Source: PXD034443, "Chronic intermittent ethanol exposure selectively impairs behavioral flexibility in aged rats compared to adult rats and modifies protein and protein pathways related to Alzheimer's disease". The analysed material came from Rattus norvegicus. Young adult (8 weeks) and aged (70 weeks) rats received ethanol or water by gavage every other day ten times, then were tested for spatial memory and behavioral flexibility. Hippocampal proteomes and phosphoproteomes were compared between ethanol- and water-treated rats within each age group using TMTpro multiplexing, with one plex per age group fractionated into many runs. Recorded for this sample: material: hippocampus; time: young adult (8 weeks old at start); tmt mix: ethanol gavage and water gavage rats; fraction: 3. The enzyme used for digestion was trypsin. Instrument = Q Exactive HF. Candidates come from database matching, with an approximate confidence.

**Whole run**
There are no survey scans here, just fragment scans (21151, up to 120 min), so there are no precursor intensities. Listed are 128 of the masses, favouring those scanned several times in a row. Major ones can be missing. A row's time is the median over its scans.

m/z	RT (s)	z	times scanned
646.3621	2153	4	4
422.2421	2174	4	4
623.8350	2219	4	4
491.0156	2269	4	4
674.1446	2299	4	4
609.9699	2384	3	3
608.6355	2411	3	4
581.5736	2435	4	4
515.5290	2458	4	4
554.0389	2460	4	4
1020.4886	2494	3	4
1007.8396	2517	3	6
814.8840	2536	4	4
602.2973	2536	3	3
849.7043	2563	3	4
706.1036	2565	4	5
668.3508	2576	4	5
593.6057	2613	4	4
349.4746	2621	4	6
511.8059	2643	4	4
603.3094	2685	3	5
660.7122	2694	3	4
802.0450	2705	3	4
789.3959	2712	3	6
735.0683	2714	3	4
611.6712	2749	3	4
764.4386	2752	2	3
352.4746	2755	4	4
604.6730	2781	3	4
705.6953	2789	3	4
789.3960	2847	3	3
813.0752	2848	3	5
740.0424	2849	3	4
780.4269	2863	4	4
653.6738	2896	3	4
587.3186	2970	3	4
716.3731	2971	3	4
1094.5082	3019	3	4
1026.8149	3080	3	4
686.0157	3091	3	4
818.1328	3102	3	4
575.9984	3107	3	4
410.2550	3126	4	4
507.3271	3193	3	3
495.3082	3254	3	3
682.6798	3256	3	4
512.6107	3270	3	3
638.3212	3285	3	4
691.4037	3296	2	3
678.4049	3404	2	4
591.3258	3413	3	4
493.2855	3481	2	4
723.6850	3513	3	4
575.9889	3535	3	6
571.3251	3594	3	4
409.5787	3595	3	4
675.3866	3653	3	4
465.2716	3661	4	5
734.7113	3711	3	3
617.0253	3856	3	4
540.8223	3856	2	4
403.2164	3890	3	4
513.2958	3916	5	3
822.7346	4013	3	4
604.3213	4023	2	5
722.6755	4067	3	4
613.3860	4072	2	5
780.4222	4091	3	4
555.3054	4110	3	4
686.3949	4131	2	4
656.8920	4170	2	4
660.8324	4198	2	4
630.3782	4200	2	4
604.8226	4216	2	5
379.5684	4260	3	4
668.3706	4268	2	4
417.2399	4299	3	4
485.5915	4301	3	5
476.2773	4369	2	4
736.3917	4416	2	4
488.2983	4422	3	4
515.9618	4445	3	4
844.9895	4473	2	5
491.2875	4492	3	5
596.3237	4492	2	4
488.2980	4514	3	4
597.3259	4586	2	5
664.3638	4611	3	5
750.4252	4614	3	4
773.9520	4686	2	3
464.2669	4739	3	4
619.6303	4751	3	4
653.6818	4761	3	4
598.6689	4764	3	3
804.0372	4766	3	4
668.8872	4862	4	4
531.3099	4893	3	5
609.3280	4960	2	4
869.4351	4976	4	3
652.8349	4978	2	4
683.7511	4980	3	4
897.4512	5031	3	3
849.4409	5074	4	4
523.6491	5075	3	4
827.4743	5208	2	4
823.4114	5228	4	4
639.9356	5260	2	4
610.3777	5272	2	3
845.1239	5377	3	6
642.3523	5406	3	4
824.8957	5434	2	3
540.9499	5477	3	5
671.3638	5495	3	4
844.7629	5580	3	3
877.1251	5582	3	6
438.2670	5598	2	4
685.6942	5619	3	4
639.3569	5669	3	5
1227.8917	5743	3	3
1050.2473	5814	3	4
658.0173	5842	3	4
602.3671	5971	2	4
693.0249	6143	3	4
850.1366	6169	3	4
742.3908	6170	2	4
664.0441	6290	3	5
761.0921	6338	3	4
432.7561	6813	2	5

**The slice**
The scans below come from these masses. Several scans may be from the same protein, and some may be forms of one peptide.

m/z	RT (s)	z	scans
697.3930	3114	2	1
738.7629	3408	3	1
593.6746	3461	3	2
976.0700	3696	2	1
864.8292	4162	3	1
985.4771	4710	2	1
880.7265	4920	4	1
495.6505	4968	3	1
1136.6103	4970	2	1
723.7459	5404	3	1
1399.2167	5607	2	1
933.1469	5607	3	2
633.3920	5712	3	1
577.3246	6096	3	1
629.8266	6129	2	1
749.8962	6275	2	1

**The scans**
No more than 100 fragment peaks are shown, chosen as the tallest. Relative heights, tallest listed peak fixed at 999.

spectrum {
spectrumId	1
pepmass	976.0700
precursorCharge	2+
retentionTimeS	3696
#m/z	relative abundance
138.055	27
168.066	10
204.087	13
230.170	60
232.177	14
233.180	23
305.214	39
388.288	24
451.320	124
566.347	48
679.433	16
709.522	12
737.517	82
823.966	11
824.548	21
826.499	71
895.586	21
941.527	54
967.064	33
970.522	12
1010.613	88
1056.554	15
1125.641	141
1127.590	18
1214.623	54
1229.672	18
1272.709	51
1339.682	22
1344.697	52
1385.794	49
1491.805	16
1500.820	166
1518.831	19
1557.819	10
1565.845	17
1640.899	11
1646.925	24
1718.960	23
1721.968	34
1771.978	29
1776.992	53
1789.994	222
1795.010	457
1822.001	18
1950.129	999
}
Candidate peptides:
1. (+304.21)-K(+304.21)SADDFIDK(+304.21)	99%
From: Nck-associated protein 1 (Nckap1, P55161)
Ion assignments: tag ion 305.21 | y1 451.32 | y2 566.35 | y3 679.43 | a1 709.52 | b1 737.52 | b2 824.55 | y4 826.50 | b3 895.59 | y5 941.53 | prec-18^2+ 967.06 | b4 1010.61 | y6 1056.55 | b5 1125.64 | y7 1127.59 | y8 1214.62 | b6 1272.71 | b7 1385.79 | b8 1500.82

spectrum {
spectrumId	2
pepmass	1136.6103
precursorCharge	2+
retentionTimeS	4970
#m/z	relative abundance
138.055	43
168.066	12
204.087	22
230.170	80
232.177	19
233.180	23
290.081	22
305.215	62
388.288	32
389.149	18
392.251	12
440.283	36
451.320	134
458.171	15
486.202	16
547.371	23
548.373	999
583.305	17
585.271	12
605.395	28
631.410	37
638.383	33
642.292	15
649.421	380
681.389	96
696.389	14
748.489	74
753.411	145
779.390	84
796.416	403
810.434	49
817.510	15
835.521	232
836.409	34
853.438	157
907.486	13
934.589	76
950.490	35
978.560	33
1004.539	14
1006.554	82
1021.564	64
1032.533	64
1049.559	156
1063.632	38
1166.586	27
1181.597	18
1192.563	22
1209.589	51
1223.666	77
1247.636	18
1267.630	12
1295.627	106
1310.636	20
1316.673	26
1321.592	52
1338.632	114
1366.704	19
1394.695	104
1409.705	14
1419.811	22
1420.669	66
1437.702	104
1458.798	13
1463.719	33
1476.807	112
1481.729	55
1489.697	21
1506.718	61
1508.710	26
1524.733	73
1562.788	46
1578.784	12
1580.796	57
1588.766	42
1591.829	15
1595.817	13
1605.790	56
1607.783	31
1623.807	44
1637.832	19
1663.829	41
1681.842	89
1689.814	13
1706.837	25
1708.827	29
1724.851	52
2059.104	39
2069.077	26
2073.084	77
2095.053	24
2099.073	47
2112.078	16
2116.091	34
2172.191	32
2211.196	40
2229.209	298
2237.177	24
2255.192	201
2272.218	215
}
Candidate peptides: unidentified

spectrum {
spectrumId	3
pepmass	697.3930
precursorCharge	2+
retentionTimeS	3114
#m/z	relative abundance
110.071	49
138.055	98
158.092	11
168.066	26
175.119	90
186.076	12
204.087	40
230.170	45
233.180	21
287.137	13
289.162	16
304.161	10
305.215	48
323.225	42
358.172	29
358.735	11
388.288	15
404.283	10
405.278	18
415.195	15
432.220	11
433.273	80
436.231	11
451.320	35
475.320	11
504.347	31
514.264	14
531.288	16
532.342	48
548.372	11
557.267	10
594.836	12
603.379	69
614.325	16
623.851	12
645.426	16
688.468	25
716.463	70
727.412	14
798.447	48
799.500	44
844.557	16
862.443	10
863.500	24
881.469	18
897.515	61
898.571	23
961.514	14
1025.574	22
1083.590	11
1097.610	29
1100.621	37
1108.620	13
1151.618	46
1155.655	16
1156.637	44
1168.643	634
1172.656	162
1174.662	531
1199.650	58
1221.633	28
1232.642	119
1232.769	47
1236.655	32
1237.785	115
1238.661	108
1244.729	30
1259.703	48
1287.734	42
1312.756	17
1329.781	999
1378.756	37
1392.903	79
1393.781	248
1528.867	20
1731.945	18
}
Candidate peptides:
1. (+304.21)-QVALM(+15.99)VQER	90%
From: Alpha-aminoadipic semialdehyde dehydrogenase (Aldh7a1, Q64057)
Ion assignments: y1-17 158.09 | y1 175.12 | y2-17 287.14 | y2 304.16 | tag ion 305.22 | a1 405.28 | y3-17 415.20 | y3 432.22 | b1 433.27 | a2 504.35 | y4-17 514.26 | y4 531.29 | b2 532.34 | b3 603.38 | y5-64 614.33 | a4 688.47 | b4 716.46 | y6-64 727.41 | y7-64 798.45 | b5-64 799.50 | y7 862.44 | b5 863.50 | y8-64 897.52 | b6-64 898.57 | y8 961.51 | prec 1393.78

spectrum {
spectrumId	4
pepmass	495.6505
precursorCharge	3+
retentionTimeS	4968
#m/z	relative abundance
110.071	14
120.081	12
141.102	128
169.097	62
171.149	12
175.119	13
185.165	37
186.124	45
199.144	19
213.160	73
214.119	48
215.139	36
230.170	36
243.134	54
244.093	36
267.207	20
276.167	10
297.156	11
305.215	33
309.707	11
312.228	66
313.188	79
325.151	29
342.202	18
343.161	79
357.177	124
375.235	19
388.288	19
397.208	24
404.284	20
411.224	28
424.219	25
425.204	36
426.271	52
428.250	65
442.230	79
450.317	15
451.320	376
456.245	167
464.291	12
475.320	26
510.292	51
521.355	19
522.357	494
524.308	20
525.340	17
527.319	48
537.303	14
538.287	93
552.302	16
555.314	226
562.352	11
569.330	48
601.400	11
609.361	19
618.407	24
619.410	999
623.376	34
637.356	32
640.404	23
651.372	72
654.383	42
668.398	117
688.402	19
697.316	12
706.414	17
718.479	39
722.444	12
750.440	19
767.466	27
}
Candidate peptides:
1. IENVVLVVPAK(+304.21)	99%
From: Xaa-Pro aminopeptidase 1 (Xpnpep1, O54975)
Ion assignments: int PA-28 141.10 | int PA 169.10 | int VV-28 171.15 | int VL-28 185.17 | int NV-28 186.12 | int VV 199.14 | int VL 213.16 | int NV 214.12 | a2 215.14 | b2 243.13 | int EN 244.09 | tag ion 305.22 | int VVL 312.23 | int NVV 313.19 | int ENV-18 325.15 | int ENV 343.16 | b3 357.18 | int NVVL 426.27 | a4 428.25 | int ENVV 442.23 | y1 451.32 | b4 456.25 | y2 522.36 | a5 527.32 | b5-18 537.30 | b5-17 538.29 | b5 555.31 | y3-18 601.40 | y3 619.41 | a6 640.40 | b6-17 651.37 | b6 668.40 | y4 718.48 | b7-17 750.44 | b7 767.47

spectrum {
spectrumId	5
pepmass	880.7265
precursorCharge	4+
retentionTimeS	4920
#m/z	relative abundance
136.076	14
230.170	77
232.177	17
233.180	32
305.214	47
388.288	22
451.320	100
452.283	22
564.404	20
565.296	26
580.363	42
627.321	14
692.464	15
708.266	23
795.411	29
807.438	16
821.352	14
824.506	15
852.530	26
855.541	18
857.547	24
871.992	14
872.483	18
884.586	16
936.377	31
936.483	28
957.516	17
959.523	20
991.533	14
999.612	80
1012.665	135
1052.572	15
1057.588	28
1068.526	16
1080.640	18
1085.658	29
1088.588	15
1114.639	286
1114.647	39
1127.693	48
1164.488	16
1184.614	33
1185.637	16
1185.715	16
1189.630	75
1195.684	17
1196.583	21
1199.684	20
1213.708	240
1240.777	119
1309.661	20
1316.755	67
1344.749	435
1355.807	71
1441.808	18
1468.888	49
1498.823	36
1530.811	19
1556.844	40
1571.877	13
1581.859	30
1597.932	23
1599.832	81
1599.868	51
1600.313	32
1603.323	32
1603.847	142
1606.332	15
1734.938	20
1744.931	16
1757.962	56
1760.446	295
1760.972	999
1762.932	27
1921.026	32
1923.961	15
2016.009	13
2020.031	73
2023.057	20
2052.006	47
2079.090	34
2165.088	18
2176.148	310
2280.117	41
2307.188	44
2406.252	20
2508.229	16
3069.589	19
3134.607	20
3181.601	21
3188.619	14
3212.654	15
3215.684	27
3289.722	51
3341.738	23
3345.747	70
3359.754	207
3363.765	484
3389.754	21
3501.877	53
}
Candidate peptides:
1. (+304.21)-FK(+304.21)DDVMPGTYC(+57.02)EIDLDK(+304.21)EK(+304.21)	99%
From: Transmembrane 9 superfamily member (Tm9sf3, D3ZUD8)
Ion assignments: immonium Y 136.08 | tag ion 305.21 | y1 451.32 | b1 452.28 | y2 580.36 | int PGTYC(+57.02)E 708.27 | b2 884.59 | b3 999.61 | y3 1012.67 | b4 1114.64 | y4 1127.69 | a5 1185.72 | b5 1213.71 | y5 1240.78 | y17-18^2+ 1309.66 | a6 1316.76 | b6 1344.75 | y6 1355.81 | b7 1441.81 | y7 1468.89 | b8 1498.82 | a9 1571.88 | b9-18 1581.86 | y8 1597.93 | b9 1599.87 | a10 1734.94 | b10-18 1744.93 | y9 1757.96 | prec^2+ 1760.45 | b10 1762.93 | y10 1921.03 | b12 2052.01 | y12 2079.09 | b13 2165.09 | y13 2176.15 | b14 2280.12 | y14 2307.19 | y15 2406.25 | b16 2508.23 | b18 3069.59

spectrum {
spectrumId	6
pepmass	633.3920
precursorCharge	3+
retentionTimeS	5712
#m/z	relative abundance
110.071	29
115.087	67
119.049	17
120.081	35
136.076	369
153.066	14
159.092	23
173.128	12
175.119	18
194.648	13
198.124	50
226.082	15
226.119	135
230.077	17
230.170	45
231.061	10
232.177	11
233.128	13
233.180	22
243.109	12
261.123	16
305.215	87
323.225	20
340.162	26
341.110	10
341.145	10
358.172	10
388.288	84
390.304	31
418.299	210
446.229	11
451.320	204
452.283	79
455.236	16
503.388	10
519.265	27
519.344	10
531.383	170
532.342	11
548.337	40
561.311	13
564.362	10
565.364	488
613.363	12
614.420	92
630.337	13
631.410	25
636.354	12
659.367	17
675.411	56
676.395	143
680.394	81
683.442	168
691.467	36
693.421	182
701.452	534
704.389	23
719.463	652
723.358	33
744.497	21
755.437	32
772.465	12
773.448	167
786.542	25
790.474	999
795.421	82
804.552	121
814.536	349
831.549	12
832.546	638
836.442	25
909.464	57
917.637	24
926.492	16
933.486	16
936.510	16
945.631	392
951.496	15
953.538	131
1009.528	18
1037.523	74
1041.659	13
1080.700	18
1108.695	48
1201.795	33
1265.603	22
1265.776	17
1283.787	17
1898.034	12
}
Candidate peptides:
1. (+304.21)-LITSIIYPQNK(+304.21)	99%
From: Calpain-7 (Capn7, Q499T5)
Ion assignments: immonium Y 136.08 | int PQ-28 198.12 | int PQ 226.12 | int YP-28 233.13 | int QN 243.11 | int YP 261.12 | tag ion 305.22 | int PQN 340.16 | a1 390.30 | b1 418.30 | y1 451.32 | a2 503.39 | b2 531.38 | y2-17 548.34 | y2 565.36 | b3-18 614.42 | y3-18 675.41 | y3-17 676.40 | a4 691.47 | y3 693.42 | b4-18 701.45 | b4 719.46 | y4-18 772.47 | y4-17 773.45 | y4 790.47 | a5 804.55 | b5-18 814.54 | b5 832.55 | a6 917.64 | y5-17 936.51 | b6 945.63 | y5 953.54 | a7 1080.70 | b7 1108.70

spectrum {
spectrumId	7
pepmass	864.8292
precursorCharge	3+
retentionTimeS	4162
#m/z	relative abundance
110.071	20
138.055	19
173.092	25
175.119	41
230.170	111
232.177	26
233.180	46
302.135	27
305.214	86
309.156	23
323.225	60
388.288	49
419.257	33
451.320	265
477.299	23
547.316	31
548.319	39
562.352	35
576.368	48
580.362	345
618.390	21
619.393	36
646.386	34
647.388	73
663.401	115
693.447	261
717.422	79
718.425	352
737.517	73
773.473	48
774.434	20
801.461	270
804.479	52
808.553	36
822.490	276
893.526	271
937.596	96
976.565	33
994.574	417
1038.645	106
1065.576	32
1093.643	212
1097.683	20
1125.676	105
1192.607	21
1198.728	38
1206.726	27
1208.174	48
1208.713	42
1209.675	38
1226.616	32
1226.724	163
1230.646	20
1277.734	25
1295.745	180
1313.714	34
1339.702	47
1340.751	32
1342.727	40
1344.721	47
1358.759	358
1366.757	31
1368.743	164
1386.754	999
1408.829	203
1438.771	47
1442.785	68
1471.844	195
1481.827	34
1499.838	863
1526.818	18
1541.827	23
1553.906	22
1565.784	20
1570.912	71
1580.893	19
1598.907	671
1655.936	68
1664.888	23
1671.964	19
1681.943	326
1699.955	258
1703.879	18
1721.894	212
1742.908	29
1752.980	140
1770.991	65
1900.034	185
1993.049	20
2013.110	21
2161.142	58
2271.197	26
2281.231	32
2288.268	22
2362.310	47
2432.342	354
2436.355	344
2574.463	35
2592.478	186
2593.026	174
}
Candidate peptides:
1. (+304.21)-K(+304.21)AETSTC(+57.02)IVTAEIEK(+304.21)	99%
From: PHD finger protein 20-like protein 1 (Phf20l1, Q4V9H5)
Ion assignments: int TA 173.09 | int AET 302.14 | tag ion 305.21 | y1 451.32 | y2-18 562.35 | y2 580.36 | y3 693.45 | b1 737.52 | y4-18 804.48 | b2 808.55 | y4 822.49 | y5 893.53 | b3 937.60 | y6-18 976.57 | y6 994.57 | b4 1038.65 | y7 1093.64 | a5 1097.68 | b5 1125.68 | a6 1198.73 | y8 1206.73 | b6-18 1208.71 | b6 1226.72 | a7 1358.76 | y9 1366.76 | b7-18 1368.74 | b7 1386.75 | a8 1471.84 | b8-18 1481.83 | b8 1499.84 | a9 1570.91 | b9-18 1580.89 | b9 1598.91 | a10 1671.96 | b10-18 1681.94 | b10 1699.96 | b11-18 1752.98 | b11 1770.99 | b12 1900.03 | b13 2013.11 | prec 2592.48

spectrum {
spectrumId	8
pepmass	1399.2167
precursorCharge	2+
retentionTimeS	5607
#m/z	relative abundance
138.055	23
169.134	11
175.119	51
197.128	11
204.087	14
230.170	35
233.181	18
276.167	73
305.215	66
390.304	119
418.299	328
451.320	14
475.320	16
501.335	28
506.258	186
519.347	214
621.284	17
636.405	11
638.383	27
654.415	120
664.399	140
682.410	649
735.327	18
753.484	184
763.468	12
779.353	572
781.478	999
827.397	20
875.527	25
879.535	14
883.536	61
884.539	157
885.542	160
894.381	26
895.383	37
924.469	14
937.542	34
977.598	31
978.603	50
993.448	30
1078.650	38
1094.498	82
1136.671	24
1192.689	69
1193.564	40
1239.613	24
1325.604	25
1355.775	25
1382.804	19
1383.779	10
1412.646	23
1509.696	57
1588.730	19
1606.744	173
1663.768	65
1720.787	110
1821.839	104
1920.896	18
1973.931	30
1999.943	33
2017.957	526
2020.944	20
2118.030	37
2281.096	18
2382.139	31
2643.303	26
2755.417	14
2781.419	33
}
Candidate peptides:
1. (+304.21)-ITYVPVTGGPPSMVTVDGTDTETR	99%
From: Tenascin (Tnc, A0A8I6ARC1)
Ion assignments: int VP-28 169.13 | y1 175.12 | int VP 197.13 | y2 276.17 | tag ion 305.22 | a1 390.30 | b1 418.30 | b2-18 501.34 | y4 506.26 | b2 519.35 | y5 621.28 | a3 654.42 | b3-18 664.40 | b3 682.41 | a4 753.48 | b4-18 763.47 | y7 779.35 | b4 781.48 | y8 894.38 | b6 977.60 | y9 993.45 | b7 1078.65 | y10 1094.50 | b9 1192.69 | y11 1193.56 | y15-17 1588.73 | y20-17 1999.94

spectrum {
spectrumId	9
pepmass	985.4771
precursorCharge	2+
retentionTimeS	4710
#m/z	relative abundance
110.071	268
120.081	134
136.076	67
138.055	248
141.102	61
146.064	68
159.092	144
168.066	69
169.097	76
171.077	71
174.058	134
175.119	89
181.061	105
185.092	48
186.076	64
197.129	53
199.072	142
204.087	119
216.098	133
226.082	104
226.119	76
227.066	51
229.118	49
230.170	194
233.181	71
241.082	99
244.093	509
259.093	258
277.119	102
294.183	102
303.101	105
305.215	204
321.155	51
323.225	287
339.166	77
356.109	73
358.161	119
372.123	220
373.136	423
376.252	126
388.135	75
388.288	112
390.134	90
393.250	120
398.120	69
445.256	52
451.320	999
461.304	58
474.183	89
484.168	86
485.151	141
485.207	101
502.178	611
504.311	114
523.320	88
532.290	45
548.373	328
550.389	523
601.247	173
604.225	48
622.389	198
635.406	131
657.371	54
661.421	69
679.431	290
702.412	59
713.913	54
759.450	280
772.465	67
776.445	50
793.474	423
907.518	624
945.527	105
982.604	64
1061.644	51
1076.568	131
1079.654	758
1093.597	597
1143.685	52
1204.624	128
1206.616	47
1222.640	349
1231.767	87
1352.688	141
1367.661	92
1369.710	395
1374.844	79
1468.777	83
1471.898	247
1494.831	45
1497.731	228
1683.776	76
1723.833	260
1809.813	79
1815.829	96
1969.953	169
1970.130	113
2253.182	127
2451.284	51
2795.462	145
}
Candidate peptides:
1. NEEEVFEWNNEVK(+304.21)	99%
From: Alpha-aminoadipic semialdehyde dehydrogenase (Aldh7a1, Q64057)
Ion assignments: immonium F 120.08 | immonium W 159.09 | a2 216.10 | b2-18 226.08 | b2-17 227.07 | int EV 229.12 | int EE-18 241.08 | b2 244.09 | int EE 259.09 | int FE 277.12 | tag ion 305.22 | b3-17 356.11 | int EEV 358.16 | b3 373.14 | int EEE 388.14 | y1 451.32 | a4 474.18 | b4-18 484.17 | b4-17 485.15 | b4 502.18 | y2 550.39 | b5 601.25 | y3-18 661.42 | y3 679.43 | y4-17 776.45 | y4 793.47 | y5 907.52 | y6-17 1076.57 | y6 1093.60 | y7-18 1204.62 | y7 1222.64 | y8-17 1352.69 | y8 1369.71 | y9 1468.78 | prec 1969.95

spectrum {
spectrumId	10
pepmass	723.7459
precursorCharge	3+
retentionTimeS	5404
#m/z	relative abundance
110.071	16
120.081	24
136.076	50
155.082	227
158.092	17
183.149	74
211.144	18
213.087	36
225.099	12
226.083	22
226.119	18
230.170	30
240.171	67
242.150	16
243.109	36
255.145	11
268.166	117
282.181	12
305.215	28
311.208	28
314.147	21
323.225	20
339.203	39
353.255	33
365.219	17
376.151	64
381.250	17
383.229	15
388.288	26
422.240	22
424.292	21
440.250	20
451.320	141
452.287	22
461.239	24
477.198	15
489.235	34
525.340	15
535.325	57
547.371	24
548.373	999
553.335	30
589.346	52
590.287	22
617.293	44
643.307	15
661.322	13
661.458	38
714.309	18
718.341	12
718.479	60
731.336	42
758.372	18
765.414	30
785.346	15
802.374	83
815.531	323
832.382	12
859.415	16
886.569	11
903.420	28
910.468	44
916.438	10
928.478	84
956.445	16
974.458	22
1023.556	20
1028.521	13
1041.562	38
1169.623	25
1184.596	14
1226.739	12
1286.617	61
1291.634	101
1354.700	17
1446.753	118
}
Candidate peptides:
1. IGPIATPDYIQNAPGLPK(+304.21)	99%
From: Propionate--CoA ligase (Acss2, A0A8I6GJ11)
Ion assignments: immonium Y 136.08 | int GP 155.08 | int PI-28 183.15 | int PI 211.14 | int PD 213.09 | int APG 226.12 | a3 240.17 | int IQ 242.15 | int QN 243.11 | b3 268.17 | int PIA 282.18 | tag ion 305.22 | int QNA 314.15 | int GPIA 339.20 | a4 353.26 | int PGLP 365.22 | int PDY 376.15 | b4 381.25 | int PIAT 383.23 | a5 424.29 | y1 451.32 | b5 452.29 | int TPDY 477.20 | int PDYI 489.24 | a6 525.34 | b6-18 535.33 | y2 548.37 | b6 553.34 | int PDYIQ 617.29 | y3 661.46 | y4 718.48 | int PDYIQN 731.34 | b8 765.41 | y5 815.53 | y6 886.57 | b9-18 910.47 | b9 928.48 | b10-18 1023.56 | b10 1041.56 | b11 1169.62 | b13 1354.70

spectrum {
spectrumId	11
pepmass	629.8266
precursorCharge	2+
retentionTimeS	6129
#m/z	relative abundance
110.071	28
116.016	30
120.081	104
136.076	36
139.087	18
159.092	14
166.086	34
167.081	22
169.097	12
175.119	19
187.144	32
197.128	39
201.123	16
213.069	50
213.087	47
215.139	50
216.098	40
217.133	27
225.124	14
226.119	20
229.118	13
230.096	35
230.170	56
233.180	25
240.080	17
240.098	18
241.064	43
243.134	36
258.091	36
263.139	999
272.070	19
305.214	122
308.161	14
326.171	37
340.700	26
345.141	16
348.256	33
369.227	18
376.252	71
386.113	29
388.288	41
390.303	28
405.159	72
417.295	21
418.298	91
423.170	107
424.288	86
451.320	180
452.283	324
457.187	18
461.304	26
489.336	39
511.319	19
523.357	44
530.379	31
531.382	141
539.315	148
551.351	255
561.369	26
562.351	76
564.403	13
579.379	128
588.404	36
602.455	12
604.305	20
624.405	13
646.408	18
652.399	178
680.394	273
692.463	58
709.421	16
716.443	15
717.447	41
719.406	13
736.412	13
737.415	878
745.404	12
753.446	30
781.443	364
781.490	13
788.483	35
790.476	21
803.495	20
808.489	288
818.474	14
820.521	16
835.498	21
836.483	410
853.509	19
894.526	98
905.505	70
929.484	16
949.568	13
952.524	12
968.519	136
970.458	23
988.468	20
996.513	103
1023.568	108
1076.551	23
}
Candidate peptides:
1. (+304.21)-FVEGVC(+57.02)PF	99%
From: Methionine--tRNA ligase, cytoplasmic (Mars1, D3Z941)
Ion assignments: immonium F 120.08 | y1 166.09 | int VE-28 201.12 | int VE 229.12 | int C(+57.02)P-28 230.10 | int C(+57.02)P 258.09 | y2 263.14 | tag ion 305.21 | y3-18 405.16 | y3 423.17 | a1 424.29 | b1 452.28 | a2 523.36 | b2 551.35 | a3 652.40 | b3 680.39 | a4 709.42 | b4-18 719.41 | b4 737.42 | a5 808.49 | b5-18 818.47 | b5 836.48 | a6 968.52 | b6 996.51

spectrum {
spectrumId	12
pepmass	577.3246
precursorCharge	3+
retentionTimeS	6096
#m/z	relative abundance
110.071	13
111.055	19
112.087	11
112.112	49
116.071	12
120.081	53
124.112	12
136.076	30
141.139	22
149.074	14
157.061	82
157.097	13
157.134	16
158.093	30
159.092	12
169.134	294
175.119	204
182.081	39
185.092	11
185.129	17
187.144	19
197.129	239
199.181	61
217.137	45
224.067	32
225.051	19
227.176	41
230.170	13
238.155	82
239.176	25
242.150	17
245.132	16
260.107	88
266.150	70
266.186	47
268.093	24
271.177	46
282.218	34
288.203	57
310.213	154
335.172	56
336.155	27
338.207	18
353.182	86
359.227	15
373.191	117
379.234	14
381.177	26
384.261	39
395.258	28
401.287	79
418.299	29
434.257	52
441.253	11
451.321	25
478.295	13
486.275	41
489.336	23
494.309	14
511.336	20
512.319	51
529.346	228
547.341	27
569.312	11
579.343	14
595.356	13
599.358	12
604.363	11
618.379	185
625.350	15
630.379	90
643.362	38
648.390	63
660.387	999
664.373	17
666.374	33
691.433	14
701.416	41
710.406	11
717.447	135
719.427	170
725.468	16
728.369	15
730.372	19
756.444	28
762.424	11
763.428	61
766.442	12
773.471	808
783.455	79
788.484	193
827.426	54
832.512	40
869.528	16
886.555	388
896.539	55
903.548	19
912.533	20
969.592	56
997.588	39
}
Candidate peptides: unassigned

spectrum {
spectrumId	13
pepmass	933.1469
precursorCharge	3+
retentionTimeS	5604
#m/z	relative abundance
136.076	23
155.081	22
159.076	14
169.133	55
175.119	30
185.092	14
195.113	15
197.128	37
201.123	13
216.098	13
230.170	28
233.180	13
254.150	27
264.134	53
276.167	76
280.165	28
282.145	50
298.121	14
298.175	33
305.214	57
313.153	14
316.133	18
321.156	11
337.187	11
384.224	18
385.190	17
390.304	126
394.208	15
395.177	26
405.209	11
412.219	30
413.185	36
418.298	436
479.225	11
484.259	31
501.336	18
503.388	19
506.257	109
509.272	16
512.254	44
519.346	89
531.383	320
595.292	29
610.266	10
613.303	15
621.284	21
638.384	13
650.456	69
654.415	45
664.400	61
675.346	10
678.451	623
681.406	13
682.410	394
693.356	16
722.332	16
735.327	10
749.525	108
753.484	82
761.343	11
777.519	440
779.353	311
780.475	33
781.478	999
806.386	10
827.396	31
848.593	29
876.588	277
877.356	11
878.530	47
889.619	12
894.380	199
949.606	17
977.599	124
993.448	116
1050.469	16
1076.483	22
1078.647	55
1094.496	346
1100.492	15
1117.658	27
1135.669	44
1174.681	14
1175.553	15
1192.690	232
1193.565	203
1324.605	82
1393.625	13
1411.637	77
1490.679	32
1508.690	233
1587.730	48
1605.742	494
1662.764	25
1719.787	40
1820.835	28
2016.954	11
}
Same neutral mass as scan 8, in a different charge state and at about the same time. Shared peaks include scan 8's y2, y4, y5, y7, y8, y9, y10 and y11.
Candidate peptides:
1. (+304.21)-ITYVPVTGGPPSMVTVDGTDTETR	99%
From: Tenascin (Tnc, A0A8I6ARC1)
Ion assignments: immonium Y 136.08 | int GP 155.08 | int TG 159.08 | int VP-28 169.13 | y1 175.12 | int PS 185.09 | int PP 195.11 | int VP 197.13 | int VT 201.12 | int TGG 216.10 | int PPS-18 264.13 | y2 276.17 | int PVT-18 280.17 | int PPS 282.15 | int PSM-18 298.12 | int PVT 298.18 | tag ion 305.21 | int TGGP 313.15 | int PSM 316.13 | a1 390.30 | y3 405.21 | int PVTGG 412.22 | int PPSM 413.19 | b1 418.30 | b2-18 501.34 | y4 506.26 | int PVTGGP 509.27 | int PPSMV 512.25 | b2 519.35 | int PPSMVT 613.30 | y5 621.28 | a3 654.42 | b3-18 664.40 | b3 682.41 | y6 722.33 | a4 753.48 | y7-18 761.34 | y7 779.35 | b4 781.48 | y8-17 877.36 | b5 878.53 | y8 894.38 | a6 949.61 | b6 977.60 | y9 993.45 | y10-18 1076.48 | b7 1078.65 | y10 1094.50 | b8-18 1117.66 | b8 1135.67 | b9-18 1174.68 | y11-18 1175.55 | b9 1192.69 | y11 1193.57 | y12 1324.61 | y13-18 1393.63 | y13 1411.64 | y14-18 1490.68 | y14 1508.69 | y15-18 1587.73 | y15 1605.74 | y16 1662.76 | y17 1719.79 | y18 1820.84 | y20 2016.95

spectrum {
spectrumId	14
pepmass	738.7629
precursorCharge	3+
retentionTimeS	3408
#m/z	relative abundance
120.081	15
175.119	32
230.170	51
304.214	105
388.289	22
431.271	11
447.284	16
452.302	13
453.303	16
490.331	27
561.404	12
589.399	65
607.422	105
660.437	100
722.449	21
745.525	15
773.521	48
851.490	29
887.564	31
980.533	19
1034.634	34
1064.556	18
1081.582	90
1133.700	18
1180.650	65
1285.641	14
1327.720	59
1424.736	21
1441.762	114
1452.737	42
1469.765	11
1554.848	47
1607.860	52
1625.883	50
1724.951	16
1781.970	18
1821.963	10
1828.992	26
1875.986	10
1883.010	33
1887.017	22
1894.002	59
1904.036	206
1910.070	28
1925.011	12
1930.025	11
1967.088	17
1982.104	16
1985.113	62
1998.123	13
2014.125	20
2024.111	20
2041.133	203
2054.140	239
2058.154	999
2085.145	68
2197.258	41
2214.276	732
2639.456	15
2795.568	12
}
Candidate peptides:
1. (+304.21)-KGVAINFVTEEDK(+304.21)R	50%
2. K(+304.21)GVAINFVTEEDK(+304.21)R	45%
Localization is not certain.
From: Eukaryotic initiation factor 4A-II (Eif4a2, Q5RKI1)
Ion assignments (best match): immonium F 120.08 | y1 175.12 | y2^2+ 304.21 | b2 490.33 | a3 561.40 | b3 589.40 | y2 607.42 | b4 660.44 | y3 722.45 | a5 745.53 | b5 773.52 | y4 851.49 | b6 887.56 | y5 980.53 | b7 1034.63 | y6-17 1064.56 | y6 1081.58 | b8 1133.70 | y7 1180.65 | y8 1327.72 | y9-17 1424.74 | y9 1441.76 | y10 1554.85 | b12 1607.86 | y11 1625.88 | y12 1724.95 | y13 1781.97 | prec 2214.28

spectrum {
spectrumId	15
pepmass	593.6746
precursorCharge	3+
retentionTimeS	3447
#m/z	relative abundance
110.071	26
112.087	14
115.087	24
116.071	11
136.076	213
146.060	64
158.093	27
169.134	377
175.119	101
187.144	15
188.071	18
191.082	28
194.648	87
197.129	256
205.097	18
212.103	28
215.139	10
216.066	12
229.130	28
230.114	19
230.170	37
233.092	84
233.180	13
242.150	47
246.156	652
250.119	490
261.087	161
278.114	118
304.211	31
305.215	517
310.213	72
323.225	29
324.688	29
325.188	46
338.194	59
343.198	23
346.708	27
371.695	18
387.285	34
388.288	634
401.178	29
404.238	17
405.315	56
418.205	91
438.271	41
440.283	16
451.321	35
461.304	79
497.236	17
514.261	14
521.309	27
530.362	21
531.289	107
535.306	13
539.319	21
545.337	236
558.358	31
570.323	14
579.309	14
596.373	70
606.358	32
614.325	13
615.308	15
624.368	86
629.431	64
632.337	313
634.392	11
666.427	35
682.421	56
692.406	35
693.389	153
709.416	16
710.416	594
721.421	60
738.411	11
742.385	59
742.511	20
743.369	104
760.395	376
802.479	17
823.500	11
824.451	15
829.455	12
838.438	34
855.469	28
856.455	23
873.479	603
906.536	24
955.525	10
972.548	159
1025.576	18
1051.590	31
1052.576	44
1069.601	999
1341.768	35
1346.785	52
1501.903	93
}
Candidate peptides:
1. NYK(+304.21)PVLQTIGDAR	99%
From: Neutral cholesterol ester hydrolase 1 (Nceh1, B2GV54)
Ion assignments: immonium R-17 112.09 | immonium Y 136.08 | y1-17 158.09 | int PV-28 169.13 | y1 175.12 | int TI-28 187.14 | int PV 197.13 | int QT-18 212.10 | int TI 215.14 | y2-17 229.13 | int QT 230.11 | int LQ 242.15 | y2 246.16 | a2 250.12 | b2-17 261.09 | b2 278.11 | tag ion 305.22 | int PVL 310.21 | int LQT-18 325.19 | int LQT 343.20 | b3-18^2+ 346.71 | y7-18^2+ 371.70 | y4-17 401.18 | b4^2+ 404.24 | y4 418.21 | int PVLQ 438.27 | y5-17 514.26 | int K(+304.21)P 530.36 | y5 531.29 | y10^2+ 535.31 | int PVLQT 539.32 | int YK(+304.21) 596.37 | y6-18 614.33 | y6-17 615.31 | int K(+304.21)PV 629.43 | y6 632.34 | a3 682.42 | b3-18 692.41 | b3-17 693.39 | b3 710.42 | y7-18 742.39 | int K(+304.21)PVL 742.51 | y7-17 743.37 | y7 760.40 | y8-18 855.47 | y8-17 856.46 | y8 873.48 | b5 906.54 | y9-17 955.53 | y9 972.55 | y10-18 1051.59 | y10-17 1052.58 | y10 1069.60 | y11 1501.90

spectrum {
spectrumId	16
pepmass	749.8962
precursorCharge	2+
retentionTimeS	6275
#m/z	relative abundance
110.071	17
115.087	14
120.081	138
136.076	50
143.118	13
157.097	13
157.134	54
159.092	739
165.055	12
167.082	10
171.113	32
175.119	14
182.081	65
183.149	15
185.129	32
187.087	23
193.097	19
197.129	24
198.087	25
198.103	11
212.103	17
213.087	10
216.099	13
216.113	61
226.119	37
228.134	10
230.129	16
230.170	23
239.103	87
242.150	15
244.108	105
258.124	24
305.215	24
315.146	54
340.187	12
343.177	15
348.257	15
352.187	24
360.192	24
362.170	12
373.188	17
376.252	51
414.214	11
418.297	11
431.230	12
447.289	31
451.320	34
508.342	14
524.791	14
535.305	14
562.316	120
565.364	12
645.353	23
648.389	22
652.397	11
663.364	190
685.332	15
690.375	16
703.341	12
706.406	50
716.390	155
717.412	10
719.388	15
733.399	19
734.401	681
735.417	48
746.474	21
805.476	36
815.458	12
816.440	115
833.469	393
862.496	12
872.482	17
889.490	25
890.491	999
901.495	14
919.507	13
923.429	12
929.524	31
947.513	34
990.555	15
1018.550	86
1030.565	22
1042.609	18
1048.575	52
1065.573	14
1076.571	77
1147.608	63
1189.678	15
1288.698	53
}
Candidate peptides:
1. (+304.21)-AADTAVGWALGY	99%
From: Ectonucleoside triphosphate diphosphohydrolase 2 (Entpd2, O35795)
Ion assignments: immonium Y 136.08 | int AV-28 143.12 | int VG 157.10 | int AL-28 157.13 | immonium W 159.09 | int AV 171.11 | y1 182.08 | int AL 185.13 | int GW-28 216.11 | int AVG 228.13 | int WA-28 230.13 | y2 239.10 | int ALG 242.15 | int GW 244.11 | int WA 258.12 | tag ion 305.22 | int GWA 315.15 | int VGW 343.18 | a1 348.26 | y3 352.19 | b1 376.25 | int AVGW 414.21 | b2 447.29 | b3 562.32 | b4-18 645.35 | b4 663.36 | a5 706.41 | b5-18 716.39 | b5 734.40 | a6 805.48 | b6-18 815.46 | b6 833.47 | a7 862.50 | b7-18 872.48 | b7 890.49 | a8 1048.58 | b8 1076.57 | b9 1147.61

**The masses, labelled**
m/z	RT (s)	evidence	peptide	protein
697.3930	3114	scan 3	(+304.21)-QVALM(+15.99)VQER	Aldh7a1
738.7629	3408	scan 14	(+304.21)-KGVAINFVTEEDK(+304.21)R (site uncertain)	Eif4a2
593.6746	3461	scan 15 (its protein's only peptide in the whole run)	NYK(+304.21)PVLQTIGDAR	Nceh1 (rests on one peptide)
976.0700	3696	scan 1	(+304.21)-K(+304.21)SADDFIDK(+304.21)	Nckap1
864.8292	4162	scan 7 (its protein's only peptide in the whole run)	(+304.21)-K(+304.21)AETSTC(+57.02)IVTAEIEK(+304.21)	Phf20l1 (rests on one peptide)
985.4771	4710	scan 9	NEEEVFEWNNEVK(+304.21)	Aldh7a1
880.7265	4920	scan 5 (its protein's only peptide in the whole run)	(+304.21)-FK(+304.21)DDVMPGTYC(+57.02)EIDLDK(+304.21)EK(+304.21)	Tm9sf3 (rests on one peptide)
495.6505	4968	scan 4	IENVVLVVPAK(+304.21)	Xpnpep1
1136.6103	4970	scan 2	unknown	-
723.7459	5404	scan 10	IGPIATPDYIQNAPGLPK(+304.21)	Acss2
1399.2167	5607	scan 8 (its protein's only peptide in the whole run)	(+304.21)-ITYVPVTGGPPSMVTVDGTDTETR	Tnc (rests on one peptide)
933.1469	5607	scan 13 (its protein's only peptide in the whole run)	(+304.21)-ITYVPVTGGPPSMVTVDGTDTETR	Tnc (rests on one peptide)
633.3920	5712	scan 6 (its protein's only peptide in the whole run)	(+304.21)-LITSIIYPQNK(+304.21)	Capn7 (rests on one peptide)
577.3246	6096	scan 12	unknown	-
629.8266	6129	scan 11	(+304.21)-FVEGVC(+57.02)PF	Mars1
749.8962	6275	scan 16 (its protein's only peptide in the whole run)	(+304.21)-AADTAVGWALGY	Entpd2 (rests on one peptide)

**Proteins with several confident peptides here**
- Scans 3 and 9: 2 peptides of Alpha-aminoadipic semialdehyde dehydrogenase (Aldh7a1, Q64057). These scans cover residues 281-289 and 440-452 of its 539 residues.